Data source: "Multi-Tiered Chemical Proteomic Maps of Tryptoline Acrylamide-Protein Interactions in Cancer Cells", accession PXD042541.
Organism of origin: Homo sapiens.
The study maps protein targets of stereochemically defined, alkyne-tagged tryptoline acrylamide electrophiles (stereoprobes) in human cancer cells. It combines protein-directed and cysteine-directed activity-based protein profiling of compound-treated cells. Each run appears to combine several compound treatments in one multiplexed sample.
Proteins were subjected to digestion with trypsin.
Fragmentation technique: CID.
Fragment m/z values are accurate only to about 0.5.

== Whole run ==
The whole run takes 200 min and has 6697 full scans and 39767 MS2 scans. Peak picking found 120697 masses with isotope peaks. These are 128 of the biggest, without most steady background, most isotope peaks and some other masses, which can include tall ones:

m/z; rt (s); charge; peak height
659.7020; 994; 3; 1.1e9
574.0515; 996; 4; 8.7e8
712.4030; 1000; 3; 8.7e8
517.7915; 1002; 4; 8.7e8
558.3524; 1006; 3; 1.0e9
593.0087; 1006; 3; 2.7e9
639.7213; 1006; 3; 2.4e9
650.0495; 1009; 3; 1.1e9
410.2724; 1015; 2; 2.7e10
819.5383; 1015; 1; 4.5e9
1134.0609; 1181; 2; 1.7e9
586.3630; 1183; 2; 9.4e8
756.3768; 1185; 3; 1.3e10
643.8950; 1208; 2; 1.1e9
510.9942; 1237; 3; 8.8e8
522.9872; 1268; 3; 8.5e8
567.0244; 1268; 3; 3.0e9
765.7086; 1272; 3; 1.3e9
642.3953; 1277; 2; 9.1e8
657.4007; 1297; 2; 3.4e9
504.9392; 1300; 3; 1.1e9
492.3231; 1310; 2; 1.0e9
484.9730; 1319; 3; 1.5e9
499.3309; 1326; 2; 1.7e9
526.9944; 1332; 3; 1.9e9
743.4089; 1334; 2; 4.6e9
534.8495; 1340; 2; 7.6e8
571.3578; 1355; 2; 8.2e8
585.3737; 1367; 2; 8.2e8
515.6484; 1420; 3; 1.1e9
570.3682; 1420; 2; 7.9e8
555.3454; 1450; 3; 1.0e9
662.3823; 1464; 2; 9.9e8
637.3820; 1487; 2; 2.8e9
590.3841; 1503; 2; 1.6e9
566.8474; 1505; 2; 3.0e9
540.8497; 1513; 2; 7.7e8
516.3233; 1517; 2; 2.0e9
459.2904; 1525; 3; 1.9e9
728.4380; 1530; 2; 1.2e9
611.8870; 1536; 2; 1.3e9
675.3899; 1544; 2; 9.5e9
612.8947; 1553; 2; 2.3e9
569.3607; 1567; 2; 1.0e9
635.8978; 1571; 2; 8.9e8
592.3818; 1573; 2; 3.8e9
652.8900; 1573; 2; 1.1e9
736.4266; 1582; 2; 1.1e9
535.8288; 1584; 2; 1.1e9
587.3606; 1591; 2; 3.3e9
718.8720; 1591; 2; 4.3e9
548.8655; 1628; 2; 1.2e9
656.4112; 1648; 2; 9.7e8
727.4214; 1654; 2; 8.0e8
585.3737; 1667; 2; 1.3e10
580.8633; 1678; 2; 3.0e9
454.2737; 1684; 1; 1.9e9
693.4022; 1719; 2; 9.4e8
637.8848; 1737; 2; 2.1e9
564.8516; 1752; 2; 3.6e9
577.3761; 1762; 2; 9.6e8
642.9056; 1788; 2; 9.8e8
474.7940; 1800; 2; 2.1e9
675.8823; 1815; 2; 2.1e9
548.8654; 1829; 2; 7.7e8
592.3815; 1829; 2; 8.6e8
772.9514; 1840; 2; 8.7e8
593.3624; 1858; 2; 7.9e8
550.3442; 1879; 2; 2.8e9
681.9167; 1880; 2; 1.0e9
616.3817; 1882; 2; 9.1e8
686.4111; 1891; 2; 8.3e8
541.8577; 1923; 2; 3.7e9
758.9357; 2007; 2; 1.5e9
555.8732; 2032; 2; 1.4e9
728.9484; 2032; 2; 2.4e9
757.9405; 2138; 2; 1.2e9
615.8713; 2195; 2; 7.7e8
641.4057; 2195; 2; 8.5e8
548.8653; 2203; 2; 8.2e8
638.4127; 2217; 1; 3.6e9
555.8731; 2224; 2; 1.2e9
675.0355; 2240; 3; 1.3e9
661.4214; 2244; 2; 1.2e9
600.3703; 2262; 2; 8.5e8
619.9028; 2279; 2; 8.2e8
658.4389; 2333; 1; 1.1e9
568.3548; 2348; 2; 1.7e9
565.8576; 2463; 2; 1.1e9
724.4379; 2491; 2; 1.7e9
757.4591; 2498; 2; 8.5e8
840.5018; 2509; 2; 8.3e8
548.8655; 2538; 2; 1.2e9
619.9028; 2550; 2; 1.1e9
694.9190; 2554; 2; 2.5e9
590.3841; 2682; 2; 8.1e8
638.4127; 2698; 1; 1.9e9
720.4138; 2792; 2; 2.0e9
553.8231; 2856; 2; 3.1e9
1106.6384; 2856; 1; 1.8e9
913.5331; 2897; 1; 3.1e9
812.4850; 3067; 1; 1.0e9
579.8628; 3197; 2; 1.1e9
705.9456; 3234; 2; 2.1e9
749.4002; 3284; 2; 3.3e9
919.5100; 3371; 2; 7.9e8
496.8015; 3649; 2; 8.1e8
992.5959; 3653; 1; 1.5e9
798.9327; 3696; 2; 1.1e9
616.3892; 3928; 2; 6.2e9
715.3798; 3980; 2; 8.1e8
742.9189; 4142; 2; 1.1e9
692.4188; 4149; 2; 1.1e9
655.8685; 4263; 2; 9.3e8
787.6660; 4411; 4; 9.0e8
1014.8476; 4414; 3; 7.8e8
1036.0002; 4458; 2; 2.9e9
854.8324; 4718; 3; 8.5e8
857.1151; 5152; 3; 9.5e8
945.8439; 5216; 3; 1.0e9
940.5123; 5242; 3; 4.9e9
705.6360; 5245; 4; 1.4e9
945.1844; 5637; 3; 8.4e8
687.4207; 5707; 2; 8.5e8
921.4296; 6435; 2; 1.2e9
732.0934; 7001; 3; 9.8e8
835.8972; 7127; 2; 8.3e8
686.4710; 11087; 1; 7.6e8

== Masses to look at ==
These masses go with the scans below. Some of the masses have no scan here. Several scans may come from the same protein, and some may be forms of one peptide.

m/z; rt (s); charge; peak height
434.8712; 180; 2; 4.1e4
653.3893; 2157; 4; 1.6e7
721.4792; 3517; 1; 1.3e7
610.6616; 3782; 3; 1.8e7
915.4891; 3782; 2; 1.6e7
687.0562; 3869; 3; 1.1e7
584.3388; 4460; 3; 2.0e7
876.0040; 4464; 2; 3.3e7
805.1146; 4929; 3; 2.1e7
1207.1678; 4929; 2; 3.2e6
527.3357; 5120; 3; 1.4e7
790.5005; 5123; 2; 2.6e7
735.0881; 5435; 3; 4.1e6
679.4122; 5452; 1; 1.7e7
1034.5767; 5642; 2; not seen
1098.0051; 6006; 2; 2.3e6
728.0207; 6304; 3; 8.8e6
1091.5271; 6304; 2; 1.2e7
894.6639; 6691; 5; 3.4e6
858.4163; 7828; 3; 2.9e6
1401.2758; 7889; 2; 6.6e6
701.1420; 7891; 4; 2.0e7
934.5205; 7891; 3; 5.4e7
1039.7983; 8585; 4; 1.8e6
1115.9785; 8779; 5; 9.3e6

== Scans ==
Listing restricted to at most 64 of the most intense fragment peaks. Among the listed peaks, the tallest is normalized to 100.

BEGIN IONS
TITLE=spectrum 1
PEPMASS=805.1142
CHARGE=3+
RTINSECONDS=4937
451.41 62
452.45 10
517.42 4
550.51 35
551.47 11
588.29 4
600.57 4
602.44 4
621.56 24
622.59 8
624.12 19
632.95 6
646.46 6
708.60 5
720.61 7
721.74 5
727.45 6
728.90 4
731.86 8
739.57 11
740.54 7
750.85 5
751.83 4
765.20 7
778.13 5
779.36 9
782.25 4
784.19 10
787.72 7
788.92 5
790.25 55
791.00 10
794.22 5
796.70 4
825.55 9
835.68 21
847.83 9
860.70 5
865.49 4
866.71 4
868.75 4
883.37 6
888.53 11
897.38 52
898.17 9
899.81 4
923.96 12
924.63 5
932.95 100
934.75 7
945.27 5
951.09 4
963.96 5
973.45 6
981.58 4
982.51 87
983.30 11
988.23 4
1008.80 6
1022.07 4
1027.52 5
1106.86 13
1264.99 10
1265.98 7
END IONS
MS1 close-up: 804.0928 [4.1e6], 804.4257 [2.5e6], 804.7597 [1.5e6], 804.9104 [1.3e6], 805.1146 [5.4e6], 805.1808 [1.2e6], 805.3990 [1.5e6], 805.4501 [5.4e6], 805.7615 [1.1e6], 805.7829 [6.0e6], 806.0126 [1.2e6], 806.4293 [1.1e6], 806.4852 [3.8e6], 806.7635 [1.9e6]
Fragment annotation: 451.41: y1, 452.45: y1 M+1, 517.42: b2, 550.51: y2, 551.47: y2 M+1, 621.56: y3, 622.59: y3 M+1, 624.12: b9-H2O²⁺, 632.95: b9²⁺, 720.61: y4, 790.25: b12²⁺, 835.68: y5, 847.83: b13²⁺, 860.70: b5, 897.38: b14²⁺, 932.95: b15²⁺, 934.75: y6
Plausible peptides:
  [+304.2071]-LVNTQDMSASQVDVAVK[+304.2071], probability 99%

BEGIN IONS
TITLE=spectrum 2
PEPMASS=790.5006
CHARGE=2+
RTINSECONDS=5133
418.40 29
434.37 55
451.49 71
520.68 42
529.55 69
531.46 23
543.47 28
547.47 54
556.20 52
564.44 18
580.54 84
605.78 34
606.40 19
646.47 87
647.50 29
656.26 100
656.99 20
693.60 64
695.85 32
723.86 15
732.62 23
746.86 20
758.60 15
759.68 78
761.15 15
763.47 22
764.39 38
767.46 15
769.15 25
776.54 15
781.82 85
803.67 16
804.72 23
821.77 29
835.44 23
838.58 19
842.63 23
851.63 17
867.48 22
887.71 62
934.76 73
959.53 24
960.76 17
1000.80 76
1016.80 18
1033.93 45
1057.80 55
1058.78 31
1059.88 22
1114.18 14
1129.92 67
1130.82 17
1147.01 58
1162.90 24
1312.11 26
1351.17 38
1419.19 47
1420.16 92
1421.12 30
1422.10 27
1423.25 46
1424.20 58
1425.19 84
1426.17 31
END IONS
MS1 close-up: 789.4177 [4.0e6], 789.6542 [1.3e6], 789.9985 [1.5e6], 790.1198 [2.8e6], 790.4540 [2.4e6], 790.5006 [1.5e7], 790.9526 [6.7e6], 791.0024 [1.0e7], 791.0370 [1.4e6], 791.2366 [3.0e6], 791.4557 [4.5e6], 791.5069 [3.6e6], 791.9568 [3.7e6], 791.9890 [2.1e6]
Fragment annotation: 434.37: b1, 451.49: y1, 529.55: b2-H2O, 547.47: b2, 580.54: y2, 646.47: b3, 647.50: b3 M+1, 693.60: y3, 759.68: b4, 781.82: prec-H2O²⁺, 803.67: y4-H2O, 804.72: y4-NH3, 821.77: y4, 887.71: b5, 934.76: y5, 1000.80: b6, 1016.80: y6-NH3, 1033.93: y6, 1129.92: b7, 1130.82: b7 M+1, 1147.01: y7
Plausible peptides:
  [+304.2071]-EIVLQLEK[+304.2071], probability 99%

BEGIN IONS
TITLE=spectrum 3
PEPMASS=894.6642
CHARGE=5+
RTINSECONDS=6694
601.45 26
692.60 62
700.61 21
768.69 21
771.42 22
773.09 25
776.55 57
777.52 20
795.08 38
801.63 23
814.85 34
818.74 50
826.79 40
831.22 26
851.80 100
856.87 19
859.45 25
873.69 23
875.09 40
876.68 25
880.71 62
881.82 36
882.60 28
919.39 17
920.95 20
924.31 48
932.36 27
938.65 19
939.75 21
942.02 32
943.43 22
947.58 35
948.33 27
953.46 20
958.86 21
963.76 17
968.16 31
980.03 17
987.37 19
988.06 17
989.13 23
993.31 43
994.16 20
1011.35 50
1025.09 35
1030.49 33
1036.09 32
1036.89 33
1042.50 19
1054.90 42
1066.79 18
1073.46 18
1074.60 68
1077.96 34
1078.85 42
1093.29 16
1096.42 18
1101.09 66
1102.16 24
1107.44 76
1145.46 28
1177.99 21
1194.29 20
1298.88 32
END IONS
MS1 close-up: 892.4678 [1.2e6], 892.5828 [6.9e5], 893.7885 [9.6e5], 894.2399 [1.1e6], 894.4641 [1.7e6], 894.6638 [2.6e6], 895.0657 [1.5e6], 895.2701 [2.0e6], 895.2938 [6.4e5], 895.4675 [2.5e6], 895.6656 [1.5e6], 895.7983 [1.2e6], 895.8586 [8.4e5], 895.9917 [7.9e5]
Fragment annotation: 601.45: y5, 700.61: y6, 776.55: b4, 777.52: b4 M+1, 801.63: y7, 826.79: b16³⁺, 938.65: y8, 958.86: b14²⁺, 968.16: b19³⁺, 1036.09: y23³⁺, 1054.90: b21³⁺, 1066.79: y9, 1074.60: y24³⁺, 1107.44: y25³⁺, 1194.29: y27³⁺
Plausible peptides:
  [+304.2071]-LNEDIFIVDQHATDEK[+304.2071]YNFEMLQQHTVLQGQR via the M+1 peak, probability 95%

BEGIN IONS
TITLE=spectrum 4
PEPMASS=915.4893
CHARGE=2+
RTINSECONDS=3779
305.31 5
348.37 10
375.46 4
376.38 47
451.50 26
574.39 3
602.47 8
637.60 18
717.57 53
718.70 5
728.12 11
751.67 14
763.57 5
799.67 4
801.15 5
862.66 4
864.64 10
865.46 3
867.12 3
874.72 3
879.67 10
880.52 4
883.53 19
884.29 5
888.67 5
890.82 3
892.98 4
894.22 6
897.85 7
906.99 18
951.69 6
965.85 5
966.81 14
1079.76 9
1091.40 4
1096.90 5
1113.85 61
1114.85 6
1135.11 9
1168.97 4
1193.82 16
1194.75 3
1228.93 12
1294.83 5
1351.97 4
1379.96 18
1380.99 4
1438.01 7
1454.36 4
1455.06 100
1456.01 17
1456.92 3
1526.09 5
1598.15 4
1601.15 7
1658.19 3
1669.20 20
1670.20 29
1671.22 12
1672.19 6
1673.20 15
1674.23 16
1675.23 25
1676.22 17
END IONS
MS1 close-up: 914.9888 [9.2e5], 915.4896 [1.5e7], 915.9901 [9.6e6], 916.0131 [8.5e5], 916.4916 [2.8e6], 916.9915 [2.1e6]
Fragment annotation: 348.37: a1, 376.38: b1, 451.50: y1, 602.47: b3, 637.60: y2, 717.57: b4, 718.70: b4 M+1, 728.12: y9²⁺, 751.67: y3, 862.66: y4-NH3, 864.64: b5, 865.46: b5 M+1, 879.67: y4, 880.52: y4 M+1, 951.69: b6, 966.81: y5, 1079.76: b7, 1096.90: y6-NH3, 1113.85: y6, 1114.85: y6 M+1, 1193.82: b8, 1194.75: b8 M+1, 1228.93: y7, 1351.97: a9, 1379.96: b9, 1380.99: b9 M+1, 1438.01: y9-NH3, 1455.06: y9, 1456.01: y9 M+1
Plausible peptides:
  [+304.2071]-APEDFSQNWK[+304.2071], probability 99%

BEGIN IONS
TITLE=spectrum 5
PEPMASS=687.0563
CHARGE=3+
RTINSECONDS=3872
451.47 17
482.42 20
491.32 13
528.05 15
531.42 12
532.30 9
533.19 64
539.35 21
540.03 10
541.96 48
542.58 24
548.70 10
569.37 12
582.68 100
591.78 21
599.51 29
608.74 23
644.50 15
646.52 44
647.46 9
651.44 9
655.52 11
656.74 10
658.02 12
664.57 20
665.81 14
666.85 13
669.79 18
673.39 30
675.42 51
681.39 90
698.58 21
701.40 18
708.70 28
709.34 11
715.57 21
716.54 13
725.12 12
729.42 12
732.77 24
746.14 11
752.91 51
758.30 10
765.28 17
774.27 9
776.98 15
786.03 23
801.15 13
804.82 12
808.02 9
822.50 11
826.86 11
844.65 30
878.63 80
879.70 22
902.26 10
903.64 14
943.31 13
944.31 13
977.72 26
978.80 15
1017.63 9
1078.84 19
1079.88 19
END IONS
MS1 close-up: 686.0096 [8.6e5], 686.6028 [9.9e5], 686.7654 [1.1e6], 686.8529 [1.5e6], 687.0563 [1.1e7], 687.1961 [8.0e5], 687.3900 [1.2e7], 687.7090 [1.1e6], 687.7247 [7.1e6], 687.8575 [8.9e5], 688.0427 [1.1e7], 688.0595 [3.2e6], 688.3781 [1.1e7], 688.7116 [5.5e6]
Fragment annotation: 531.42: y4, 533.19: b7-H2O²⁺, 540.03: y9²⁺, 541.96: b7²⁺, 582.68: b8-H2O²⁺, 591.78: b8²⁺, 608.74: y10²⁺, 644.50: y5, 646.52: b3, 647.46: b3 M+1, 681.39: prec-H2O³⁺, 708.70: b10²⁺, 715.57: y6, 765.28: b11²⁺, 844.65: b5, 878.63: y7 or b13²⁺, 943.31: b14²⁺, 977.72: y8, 978.80: y8 M+1
Plausible peptides:
  [+304.2071]-EVIPTHTVYALNIER, probability 99%

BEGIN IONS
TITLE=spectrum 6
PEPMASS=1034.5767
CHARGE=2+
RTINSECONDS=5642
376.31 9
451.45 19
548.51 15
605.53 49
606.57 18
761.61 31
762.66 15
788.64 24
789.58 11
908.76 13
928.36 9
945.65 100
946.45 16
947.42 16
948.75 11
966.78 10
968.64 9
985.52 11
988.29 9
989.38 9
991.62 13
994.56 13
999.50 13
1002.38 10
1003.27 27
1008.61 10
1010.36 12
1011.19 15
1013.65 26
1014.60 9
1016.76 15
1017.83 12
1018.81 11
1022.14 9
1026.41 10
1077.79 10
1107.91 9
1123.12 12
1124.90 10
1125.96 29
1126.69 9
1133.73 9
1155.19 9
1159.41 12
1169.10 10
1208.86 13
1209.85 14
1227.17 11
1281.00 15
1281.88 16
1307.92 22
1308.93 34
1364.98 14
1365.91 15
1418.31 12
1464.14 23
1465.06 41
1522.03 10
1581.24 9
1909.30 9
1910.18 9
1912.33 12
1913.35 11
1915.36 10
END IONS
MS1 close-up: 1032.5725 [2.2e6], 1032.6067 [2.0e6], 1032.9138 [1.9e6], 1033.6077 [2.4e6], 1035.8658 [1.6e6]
Fragment annotation: 376.31: b1, 451.45: y1, 548.51: y2, 605.53: y3, 606.57: y3 M+1, 761.61: y5, 762.66: y5 M+1, 788.64: b5, 789.58: b5 M+1, 948.75: b6, 991.62: y7, 1077.79: b7, 1208.86: b8, 1281.00: y9, 1307.92: b9, 1364.98: b10, 1365.91: b10 M+1, 1464.14: b11
Plausible peptides:
  [+304.2071]-ALALDC[+57.0215]EMVGVGPK[+304.2071], probability 99%

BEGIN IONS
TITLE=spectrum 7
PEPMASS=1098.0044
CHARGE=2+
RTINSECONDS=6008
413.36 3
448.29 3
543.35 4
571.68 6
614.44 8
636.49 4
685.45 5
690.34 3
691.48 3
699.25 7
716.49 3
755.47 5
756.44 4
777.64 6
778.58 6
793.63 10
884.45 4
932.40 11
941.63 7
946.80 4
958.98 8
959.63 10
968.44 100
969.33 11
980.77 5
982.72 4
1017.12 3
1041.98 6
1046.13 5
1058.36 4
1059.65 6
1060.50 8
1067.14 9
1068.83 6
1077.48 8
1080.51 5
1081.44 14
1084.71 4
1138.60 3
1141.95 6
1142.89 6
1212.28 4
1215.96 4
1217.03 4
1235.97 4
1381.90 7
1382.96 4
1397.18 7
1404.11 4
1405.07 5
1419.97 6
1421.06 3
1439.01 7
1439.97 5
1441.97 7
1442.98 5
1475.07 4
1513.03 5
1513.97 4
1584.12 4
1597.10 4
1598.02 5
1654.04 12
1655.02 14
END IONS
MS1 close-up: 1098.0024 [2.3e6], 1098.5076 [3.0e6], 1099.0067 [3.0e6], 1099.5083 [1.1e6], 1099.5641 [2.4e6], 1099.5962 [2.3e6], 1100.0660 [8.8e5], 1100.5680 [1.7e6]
Fragment annotation: -
Plausible peptides: no confident match

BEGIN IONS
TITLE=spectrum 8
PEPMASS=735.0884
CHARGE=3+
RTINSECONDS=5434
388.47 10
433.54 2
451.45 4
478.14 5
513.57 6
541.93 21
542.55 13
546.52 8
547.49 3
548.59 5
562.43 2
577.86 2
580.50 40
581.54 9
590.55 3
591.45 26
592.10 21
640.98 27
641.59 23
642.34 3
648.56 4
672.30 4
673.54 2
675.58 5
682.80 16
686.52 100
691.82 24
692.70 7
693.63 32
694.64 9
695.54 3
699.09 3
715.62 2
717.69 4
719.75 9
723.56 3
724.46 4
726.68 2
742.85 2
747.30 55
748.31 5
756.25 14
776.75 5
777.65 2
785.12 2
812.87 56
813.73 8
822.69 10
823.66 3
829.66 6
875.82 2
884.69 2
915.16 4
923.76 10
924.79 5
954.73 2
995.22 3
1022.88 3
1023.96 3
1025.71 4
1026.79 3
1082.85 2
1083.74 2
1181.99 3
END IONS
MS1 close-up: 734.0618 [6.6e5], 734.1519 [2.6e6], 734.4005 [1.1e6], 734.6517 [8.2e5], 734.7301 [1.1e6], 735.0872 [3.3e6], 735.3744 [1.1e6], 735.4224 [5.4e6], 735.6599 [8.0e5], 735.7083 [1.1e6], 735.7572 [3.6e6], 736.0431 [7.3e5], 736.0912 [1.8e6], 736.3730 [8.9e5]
Fragment annotation: 513.57: b8²⁺, 541.93: b9²⁺, 580.50: y2, 581.54: y2 M+1, 591.45: b10²⁺, 640.98: b11²⁺, 675.58: y3-H2O, 682.80: b12-H2O²⁺, 691.82: b12²⁺, 693.63: y3, 694.64: y3 M+1, 717.69: y11²⁺, 747.30: b13-H2O²⁺, 756.25: b13²⁺, 812.87: b14²⁺, 822.69: y4, 823.66: y4 M+1, 923.76: y5, 924.79: y5 M+1, 954.73: b7, 1022.88: y6, 1025.71: b8, 1026.79: b8 M+1, 1082.85: b9, 1181.99: b10
Plausible peptides:
  [+304.2071]-YGGSTIAAGVVTEIK[+304.2071]E, probability 90%

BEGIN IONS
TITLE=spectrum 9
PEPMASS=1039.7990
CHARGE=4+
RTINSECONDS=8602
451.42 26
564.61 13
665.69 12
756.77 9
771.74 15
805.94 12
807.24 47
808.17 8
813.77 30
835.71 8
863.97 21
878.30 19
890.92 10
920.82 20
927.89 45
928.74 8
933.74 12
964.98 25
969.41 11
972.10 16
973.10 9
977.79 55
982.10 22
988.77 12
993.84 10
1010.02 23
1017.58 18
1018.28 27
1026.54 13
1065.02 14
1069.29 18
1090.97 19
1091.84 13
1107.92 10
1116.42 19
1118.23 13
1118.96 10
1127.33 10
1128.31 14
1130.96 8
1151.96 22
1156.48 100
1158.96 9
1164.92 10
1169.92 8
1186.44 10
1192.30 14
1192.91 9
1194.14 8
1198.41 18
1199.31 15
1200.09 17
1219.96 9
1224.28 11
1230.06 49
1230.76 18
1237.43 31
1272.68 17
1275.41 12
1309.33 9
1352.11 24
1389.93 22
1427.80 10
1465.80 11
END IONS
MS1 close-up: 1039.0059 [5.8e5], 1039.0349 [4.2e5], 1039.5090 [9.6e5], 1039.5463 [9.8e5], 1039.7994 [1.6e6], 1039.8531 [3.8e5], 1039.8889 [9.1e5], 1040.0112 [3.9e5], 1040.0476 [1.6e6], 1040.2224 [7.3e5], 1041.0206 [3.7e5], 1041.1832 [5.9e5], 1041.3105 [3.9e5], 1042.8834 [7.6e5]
Fragment annotation: 451.42: y1, 807.24: y11²⁺, 813.77: b9²⁺, 835.71: y5, 878.30: b10²⁺, 927.89: b11²⁺, 964.98: y14²⁺, 993.84: y15²⁺, 1107.92: y17²⁺, 1151.96: y18²⁺, 1465.80: b21²⁺ or y10-H2O
Plausible peptides:
  [+304.2071]-LK[+304.2071]DYGVDLIEVSDNGC[+57.0215]GVEEENFEGLTLK[+304.2071] via the M+1 peak, probability 98%

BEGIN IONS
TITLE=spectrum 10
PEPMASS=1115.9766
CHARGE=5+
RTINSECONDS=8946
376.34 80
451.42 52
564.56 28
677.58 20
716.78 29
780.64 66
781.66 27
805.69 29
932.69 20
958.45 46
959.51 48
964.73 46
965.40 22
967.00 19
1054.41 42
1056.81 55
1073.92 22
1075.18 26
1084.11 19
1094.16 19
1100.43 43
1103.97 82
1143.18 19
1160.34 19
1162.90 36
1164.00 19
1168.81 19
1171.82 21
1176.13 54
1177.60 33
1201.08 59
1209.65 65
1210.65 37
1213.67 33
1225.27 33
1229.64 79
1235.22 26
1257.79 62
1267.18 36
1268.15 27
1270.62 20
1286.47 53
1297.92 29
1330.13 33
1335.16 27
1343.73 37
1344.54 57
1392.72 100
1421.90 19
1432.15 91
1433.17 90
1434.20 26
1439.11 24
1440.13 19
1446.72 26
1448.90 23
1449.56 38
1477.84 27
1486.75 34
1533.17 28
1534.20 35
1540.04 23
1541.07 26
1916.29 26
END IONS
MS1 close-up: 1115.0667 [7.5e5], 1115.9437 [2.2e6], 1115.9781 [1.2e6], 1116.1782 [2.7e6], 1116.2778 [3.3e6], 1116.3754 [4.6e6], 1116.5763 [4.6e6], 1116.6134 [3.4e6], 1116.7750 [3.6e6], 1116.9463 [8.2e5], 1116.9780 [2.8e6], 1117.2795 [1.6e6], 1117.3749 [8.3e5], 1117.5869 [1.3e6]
Fragment annotation: -
Plausible peptides: unidentified

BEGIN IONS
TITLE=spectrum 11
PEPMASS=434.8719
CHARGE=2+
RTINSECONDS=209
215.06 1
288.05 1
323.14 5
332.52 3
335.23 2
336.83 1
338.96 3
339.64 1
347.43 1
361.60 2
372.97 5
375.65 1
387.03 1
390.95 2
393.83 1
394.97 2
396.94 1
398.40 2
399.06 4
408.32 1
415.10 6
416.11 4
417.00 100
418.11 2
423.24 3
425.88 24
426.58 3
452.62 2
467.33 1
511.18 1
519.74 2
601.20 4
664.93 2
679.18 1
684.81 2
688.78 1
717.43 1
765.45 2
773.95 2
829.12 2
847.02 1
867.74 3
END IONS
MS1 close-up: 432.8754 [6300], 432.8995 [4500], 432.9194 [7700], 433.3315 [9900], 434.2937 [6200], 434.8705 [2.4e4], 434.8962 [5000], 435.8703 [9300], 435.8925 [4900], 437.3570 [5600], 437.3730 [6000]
Fragment annotation: -
Plausible peptides: no confident match

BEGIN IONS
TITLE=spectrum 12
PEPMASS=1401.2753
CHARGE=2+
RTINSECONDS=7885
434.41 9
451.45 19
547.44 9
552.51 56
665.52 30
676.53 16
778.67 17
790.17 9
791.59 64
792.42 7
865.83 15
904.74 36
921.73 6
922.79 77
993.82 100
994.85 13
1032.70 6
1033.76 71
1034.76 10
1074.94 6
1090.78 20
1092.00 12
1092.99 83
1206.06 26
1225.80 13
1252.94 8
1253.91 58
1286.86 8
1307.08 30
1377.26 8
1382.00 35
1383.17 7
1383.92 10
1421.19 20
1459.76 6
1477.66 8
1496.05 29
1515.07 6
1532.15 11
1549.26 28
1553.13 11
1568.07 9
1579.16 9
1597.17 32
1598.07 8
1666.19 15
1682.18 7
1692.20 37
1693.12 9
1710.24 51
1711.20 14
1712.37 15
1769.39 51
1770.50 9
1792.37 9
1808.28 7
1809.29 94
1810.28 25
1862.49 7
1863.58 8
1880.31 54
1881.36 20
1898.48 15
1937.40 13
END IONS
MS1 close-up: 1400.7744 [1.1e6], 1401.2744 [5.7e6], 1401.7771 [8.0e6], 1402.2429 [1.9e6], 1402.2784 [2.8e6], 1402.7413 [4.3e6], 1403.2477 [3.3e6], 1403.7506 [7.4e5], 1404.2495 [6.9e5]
Fragment annotation: 434.41: b1, 451.45: y1, 547.44: b2, 552.51: y2, 665.52: y3, 676.53: b3, 778.67: y4, 791.59: b4, 792.42: b4 M+1, 865.83: y5, 904.74: b5, 922.79: y6, 993.82: y7, 994.85: y7 M+1, 1033.76: b6, 1034.76: b6 M+1, 1074.94: y8-H2O, 1090.78: b7, 1092.99: y8, 1206.06: y9, 1225.80: a8, 1253.91: b8, 1307.08: y10, 1382.00: b9, 1383.17: b9 M+1, 1421.19: y11, 1496.05: b10, 1532.15: y12-NH3, 1549.26: y12, 1579.16: b11-H2O, 1597.17: b11, 1598.07: b11 M+1, 1682.18: a12, 1692.20: b12-H2O, 1710.24: b12, 1711.20: b12 M+1, 1769.39: y14, 1770.50: y14 M+1, 1809.29: b13, 1810.28: b13 M+1, 1880.31: b14, 1881.36: b14 M+1, 1898.48: y15, 1937.40: b15
Plausible peptides:
  [+304.2071]-ELEDLEGYQNTIVAGSLITK[+304.2071], probability 99%

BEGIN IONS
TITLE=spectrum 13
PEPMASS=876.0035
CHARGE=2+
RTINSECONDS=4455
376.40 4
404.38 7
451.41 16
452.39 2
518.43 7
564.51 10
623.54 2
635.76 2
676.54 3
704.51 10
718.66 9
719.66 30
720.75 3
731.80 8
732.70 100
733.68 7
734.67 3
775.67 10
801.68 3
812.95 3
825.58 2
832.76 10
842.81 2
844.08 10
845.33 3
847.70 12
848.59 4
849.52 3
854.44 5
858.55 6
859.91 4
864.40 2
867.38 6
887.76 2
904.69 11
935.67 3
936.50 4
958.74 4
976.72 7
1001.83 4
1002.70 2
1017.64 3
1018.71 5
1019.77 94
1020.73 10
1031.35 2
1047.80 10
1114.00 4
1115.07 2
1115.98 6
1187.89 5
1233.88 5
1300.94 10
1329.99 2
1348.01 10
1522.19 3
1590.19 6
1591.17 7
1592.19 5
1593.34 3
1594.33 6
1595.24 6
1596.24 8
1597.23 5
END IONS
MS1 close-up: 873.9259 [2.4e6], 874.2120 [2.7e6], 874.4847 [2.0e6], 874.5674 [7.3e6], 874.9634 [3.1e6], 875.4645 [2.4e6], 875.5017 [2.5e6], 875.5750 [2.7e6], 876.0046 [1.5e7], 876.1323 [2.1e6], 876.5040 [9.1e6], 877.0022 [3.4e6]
Fragment annotation: 376.40: a1, 404.38: b1, 451.41: y1, 452.39: y1 M+1, 518.43: b2, 564.51: y2, 635.76: y3, 676.54: a3, 704.51: b3, 732.70: y4, 733.68: y4 M+1, 775.67: b4, 847.70: y5, 848.59: y5 M+1, 887.76: b5-NH3, 904.69: b5, 958.74: y6-H2O, 976.72: y6, 1019.77: b6, 1020.73: b6 M+1, 1047.80: y7, 1187.89: b8, 1233.88: y8, 1300.94: b9, 1329.99: y9-H2O, 1348.01: y9
Plausible peptides:
  [+304.2071]-VNWAEDPALK[+304.2071], probability 99%

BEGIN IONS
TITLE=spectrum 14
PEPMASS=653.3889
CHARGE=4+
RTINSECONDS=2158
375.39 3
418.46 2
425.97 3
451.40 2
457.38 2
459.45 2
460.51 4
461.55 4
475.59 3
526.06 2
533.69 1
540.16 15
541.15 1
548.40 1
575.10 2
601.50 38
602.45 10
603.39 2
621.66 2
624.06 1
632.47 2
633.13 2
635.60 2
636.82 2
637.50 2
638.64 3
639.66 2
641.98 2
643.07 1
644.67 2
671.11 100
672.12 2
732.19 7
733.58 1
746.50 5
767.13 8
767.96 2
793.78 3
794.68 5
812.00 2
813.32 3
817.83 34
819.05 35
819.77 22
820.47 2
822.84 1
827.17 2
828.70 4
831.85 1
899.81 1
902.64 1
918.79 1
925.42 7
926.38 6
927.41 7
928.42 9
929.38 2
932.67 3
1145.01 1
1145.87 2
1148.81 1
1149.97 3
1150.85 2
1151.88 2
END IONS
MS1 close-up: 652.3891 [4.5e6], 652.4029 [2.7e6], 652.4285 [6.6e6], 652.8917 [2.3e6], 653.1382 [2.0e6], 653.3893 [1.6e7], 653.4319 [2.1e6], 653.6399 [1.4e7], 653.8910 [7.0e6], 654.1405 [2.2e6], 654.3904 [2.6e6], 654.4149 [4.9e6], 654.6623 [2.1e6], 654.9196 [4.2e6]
Fragment annotation: 375.39: y3, 425.97: b2²⁺, 540.16: b4²⁺, 575.10: y7²⁺, 601.50: y5, 602.45: y5 M+1, 671.11: b10³⁺, 767.13: y11²⁺, 932.67: b3-NH3
Plausible peptides:
  [+304.2071]-IK[+304.2071]VEPASEK[+304.2071]DPESLR, probability 80%

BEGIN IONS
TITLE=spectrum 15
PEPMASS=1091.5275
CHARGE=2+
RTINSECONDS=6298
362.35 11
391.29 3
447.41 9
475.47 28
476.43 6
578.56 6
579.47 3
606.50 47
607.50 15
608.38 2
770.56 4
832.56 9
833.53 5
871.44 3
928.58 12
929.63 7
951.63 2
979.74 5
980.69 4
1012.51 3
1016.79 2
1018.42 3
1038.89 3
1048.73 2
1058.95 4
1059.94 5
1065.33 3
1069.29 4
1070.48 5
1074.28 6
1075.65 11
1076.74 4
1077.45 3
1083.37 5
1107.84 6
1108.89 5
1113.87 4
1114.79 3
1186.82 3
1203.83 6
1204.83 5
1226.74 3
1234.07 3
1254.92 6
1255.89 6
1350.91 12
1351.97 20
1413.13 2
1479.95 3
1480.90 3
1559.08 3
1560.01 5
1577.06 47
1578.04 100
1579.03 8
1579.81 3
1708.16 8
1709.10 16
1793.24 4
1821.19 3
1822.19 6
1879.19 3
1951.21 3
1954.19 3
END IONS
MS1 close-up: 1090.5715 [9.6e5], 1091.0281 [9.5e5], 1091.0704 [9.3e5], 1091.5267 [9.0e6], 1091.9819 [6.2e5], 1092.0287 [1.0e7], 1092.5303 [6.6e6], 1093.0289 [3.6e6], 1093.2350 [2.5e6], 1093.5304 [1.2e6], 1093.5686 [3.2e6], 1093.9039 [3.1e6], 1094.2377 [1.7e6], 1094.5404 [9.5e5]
Fragment annotation: 362.35: b1, 391.29: y3, 447.41: a2, 475.47: b2, 476.43: b2 M+1, 578.56: a3, 606.50: b3, 770.56: y6, 832.56: b5, 833.53: b5 M+1, 871.44: y7, 928.58: y8, 929.63: y8 M+1, 951.63: a6, 979.74: b6, 1075.65: y9, 1076.74: y9 M+1, 1107.84: b7, 1108.89: b7 M+1, 1186.82: y10-NH3, 1203.83: y10, 1204.83: y10 M+1, 1254.92: b8, 1255.89: b8 M+1, 1350.91: y11, 1413.13: b10, 1479.95: y12, 1480.90: y12 M+1, 1560.01: y13-NH3, 1577.06: y13, 1821.19: y15, 1879.19: b14
Plausible peptides:
  [+304.2071]-GLMPEFQFGTYSESER, probability 99%

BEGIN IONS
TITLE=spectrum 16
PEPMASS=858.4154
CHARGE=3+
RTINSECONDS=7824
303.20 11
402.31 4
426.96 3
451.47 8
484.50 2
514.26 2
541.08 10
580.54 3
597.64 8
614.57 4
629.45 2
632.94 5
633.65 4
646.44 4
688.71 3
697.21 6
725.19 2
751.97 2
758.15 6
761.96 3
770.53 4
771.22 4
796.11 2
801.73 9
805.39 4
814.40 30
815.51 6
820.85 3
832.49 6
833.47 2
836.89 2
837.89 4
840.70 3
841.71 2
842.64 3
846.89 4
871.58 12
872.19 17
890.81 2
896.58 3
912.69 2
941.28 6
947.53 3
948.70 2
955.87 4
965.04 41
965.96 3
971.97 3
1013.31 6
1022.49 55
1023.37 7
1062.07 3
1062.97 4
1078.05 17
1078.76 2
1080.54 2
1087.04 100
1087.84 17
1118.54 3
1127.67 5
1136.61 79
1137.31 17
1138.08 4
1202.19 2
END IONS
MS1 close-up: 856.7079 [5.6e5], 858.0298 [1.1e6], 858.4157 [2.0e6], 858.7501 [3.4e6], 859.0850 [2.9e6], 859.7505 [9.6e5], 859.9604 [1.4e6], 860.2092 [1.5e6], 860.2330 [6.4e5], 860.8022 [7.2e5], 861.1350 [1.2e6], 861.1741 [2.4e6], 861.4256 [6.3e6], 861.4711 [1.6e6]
Fragment annotation: 303.20: b3, 402.31: b4, 451.47: y1, 541.08: y6²⁺, 597.64: y7²⁺, 614.57: y2, 697.21: y9²⁺, 770.53: y10²⁺, 801.73: y17³⁺, 814.40: y11²⁺ or b7-H2O, 832.49: b7, 833.47: b7 M+1, 871.58: y12²⁺, 947.53: b8, 1022.49: y14²⁺, 1062.07: b18²⁺
Plausible peptides:
  NGMVEDWDSFQAILDHTYK[+304.2071], probability 99%

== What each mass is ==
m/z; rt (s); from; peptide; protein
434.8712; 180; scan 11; unknown; -
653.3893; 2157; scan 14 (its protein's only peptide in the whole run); [+304.2071]-IK[+304.2071]VEPASEK[+304.2071]DPESLR (uncertain); ETV3, if the peptide is right (rests on one peptide)
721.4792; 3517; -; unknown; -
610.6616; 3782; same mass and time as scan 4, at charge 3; [+304.2071]-APEDFSQNWK[+304.2071]; REXO4
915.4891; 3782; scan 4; [+304.2071]-APEDFSQNWK[+304.2071]; REXO4
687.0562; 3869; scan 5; [+304.2071]-EVIPTHTVYALNIER; TADA1
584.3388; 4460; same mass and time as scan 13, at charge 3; [+304.2071]-VNWAEDPALK[+304.2071]; CENPH
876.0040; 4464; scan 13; [+304.2071]-VNWAEDPALK[+304.2071]; CENPH
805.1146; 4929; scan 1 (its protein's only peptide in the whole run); [+304.2071]-LVNTQDMSASQVDVAVK[+304.2071]; PMS2 (rests on one peptide)
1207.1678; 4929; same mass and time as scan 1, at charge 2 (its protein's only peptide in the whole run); [+304.2071]-LVNTQDMSASQVDVAVK[+304.2071]; PMS2 (rests on one peptide)
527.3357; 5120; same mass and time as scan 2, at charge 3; [+304.2071]-EIVLQLEK[+304.2071]; CENPH
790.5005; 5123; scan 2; [+304.2071]-EIVLQLEK[+304.2071]; CENPH
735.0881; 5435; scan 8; [+304.2071]-YGGSTIAAGVVTEIK[+304.2071]E; HBS1L
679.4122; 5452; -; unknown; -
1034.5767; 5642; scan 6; [+304.2071]-ALALDC[+57.0215]EMVGVGPK[+304.2071]; REXO4
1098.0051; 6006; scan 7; unknown; -
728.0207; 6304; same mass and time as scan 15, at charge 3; [+304.2071]-GLMPEFQFGTYSESER; CLPTM1L
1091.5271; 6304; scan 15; [+304.2071]-GLMPEFQFGTYSESER; CLPTM1L
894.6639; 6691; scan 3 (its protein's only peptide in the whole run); [+304.2071]-LNEDIFIVDQHATDEK[+304.2071]YNFEMLQQHTVLQGQR via the M+1 peak; PMS2 (rests on one peptide)
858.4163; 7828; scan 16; NGMVEDWDSFQAILDHTYK[+304.2071]; ACTL6A
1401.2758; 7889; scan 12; [+304.2071]-ELEDLEGYQNTIVAGSLITK[+304.2071]; PRPF40A
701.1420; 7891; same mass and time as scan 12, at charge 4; [+304.2071]-ELEDLEGYQNTIVAGSLITK[+304.2071]; PRPF40A
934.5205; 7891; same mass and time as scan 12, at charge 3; [+304.2071]-ELEDLEGYQNTIVAGSLITK[+304.2071]; PRPF40A
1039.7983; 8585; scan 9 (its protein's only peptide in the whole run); [+304.2071]-LK[+304.2071]DYGVDLIEVSDNGC[+57.0215]GVEEENFEGLTLK[+304.2071] via the M+1 peak; PMS2 (rests on one peptide)
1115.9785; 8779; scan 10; unknown; -

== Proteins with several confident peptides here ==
- Scans 1, 3 and 9: 3 peptides of Mismatch repair endonuclease PMS2 (PMS2, P54278). These scans cover residues 58-86, 594-610 and 691-722 of its 862 residues.
- Scans 2 and 13: 2 peptides of Centromere protein H (CENPH, Q9H3R5). These scans cover residues 225-242 of its 247 residues.
- Scans 4 and 6: 2 peptides of RNA exonuclease 4 (REXO4, Q9GZR2). These scans cover residues 62-71 and 243-256 of its 422 residues.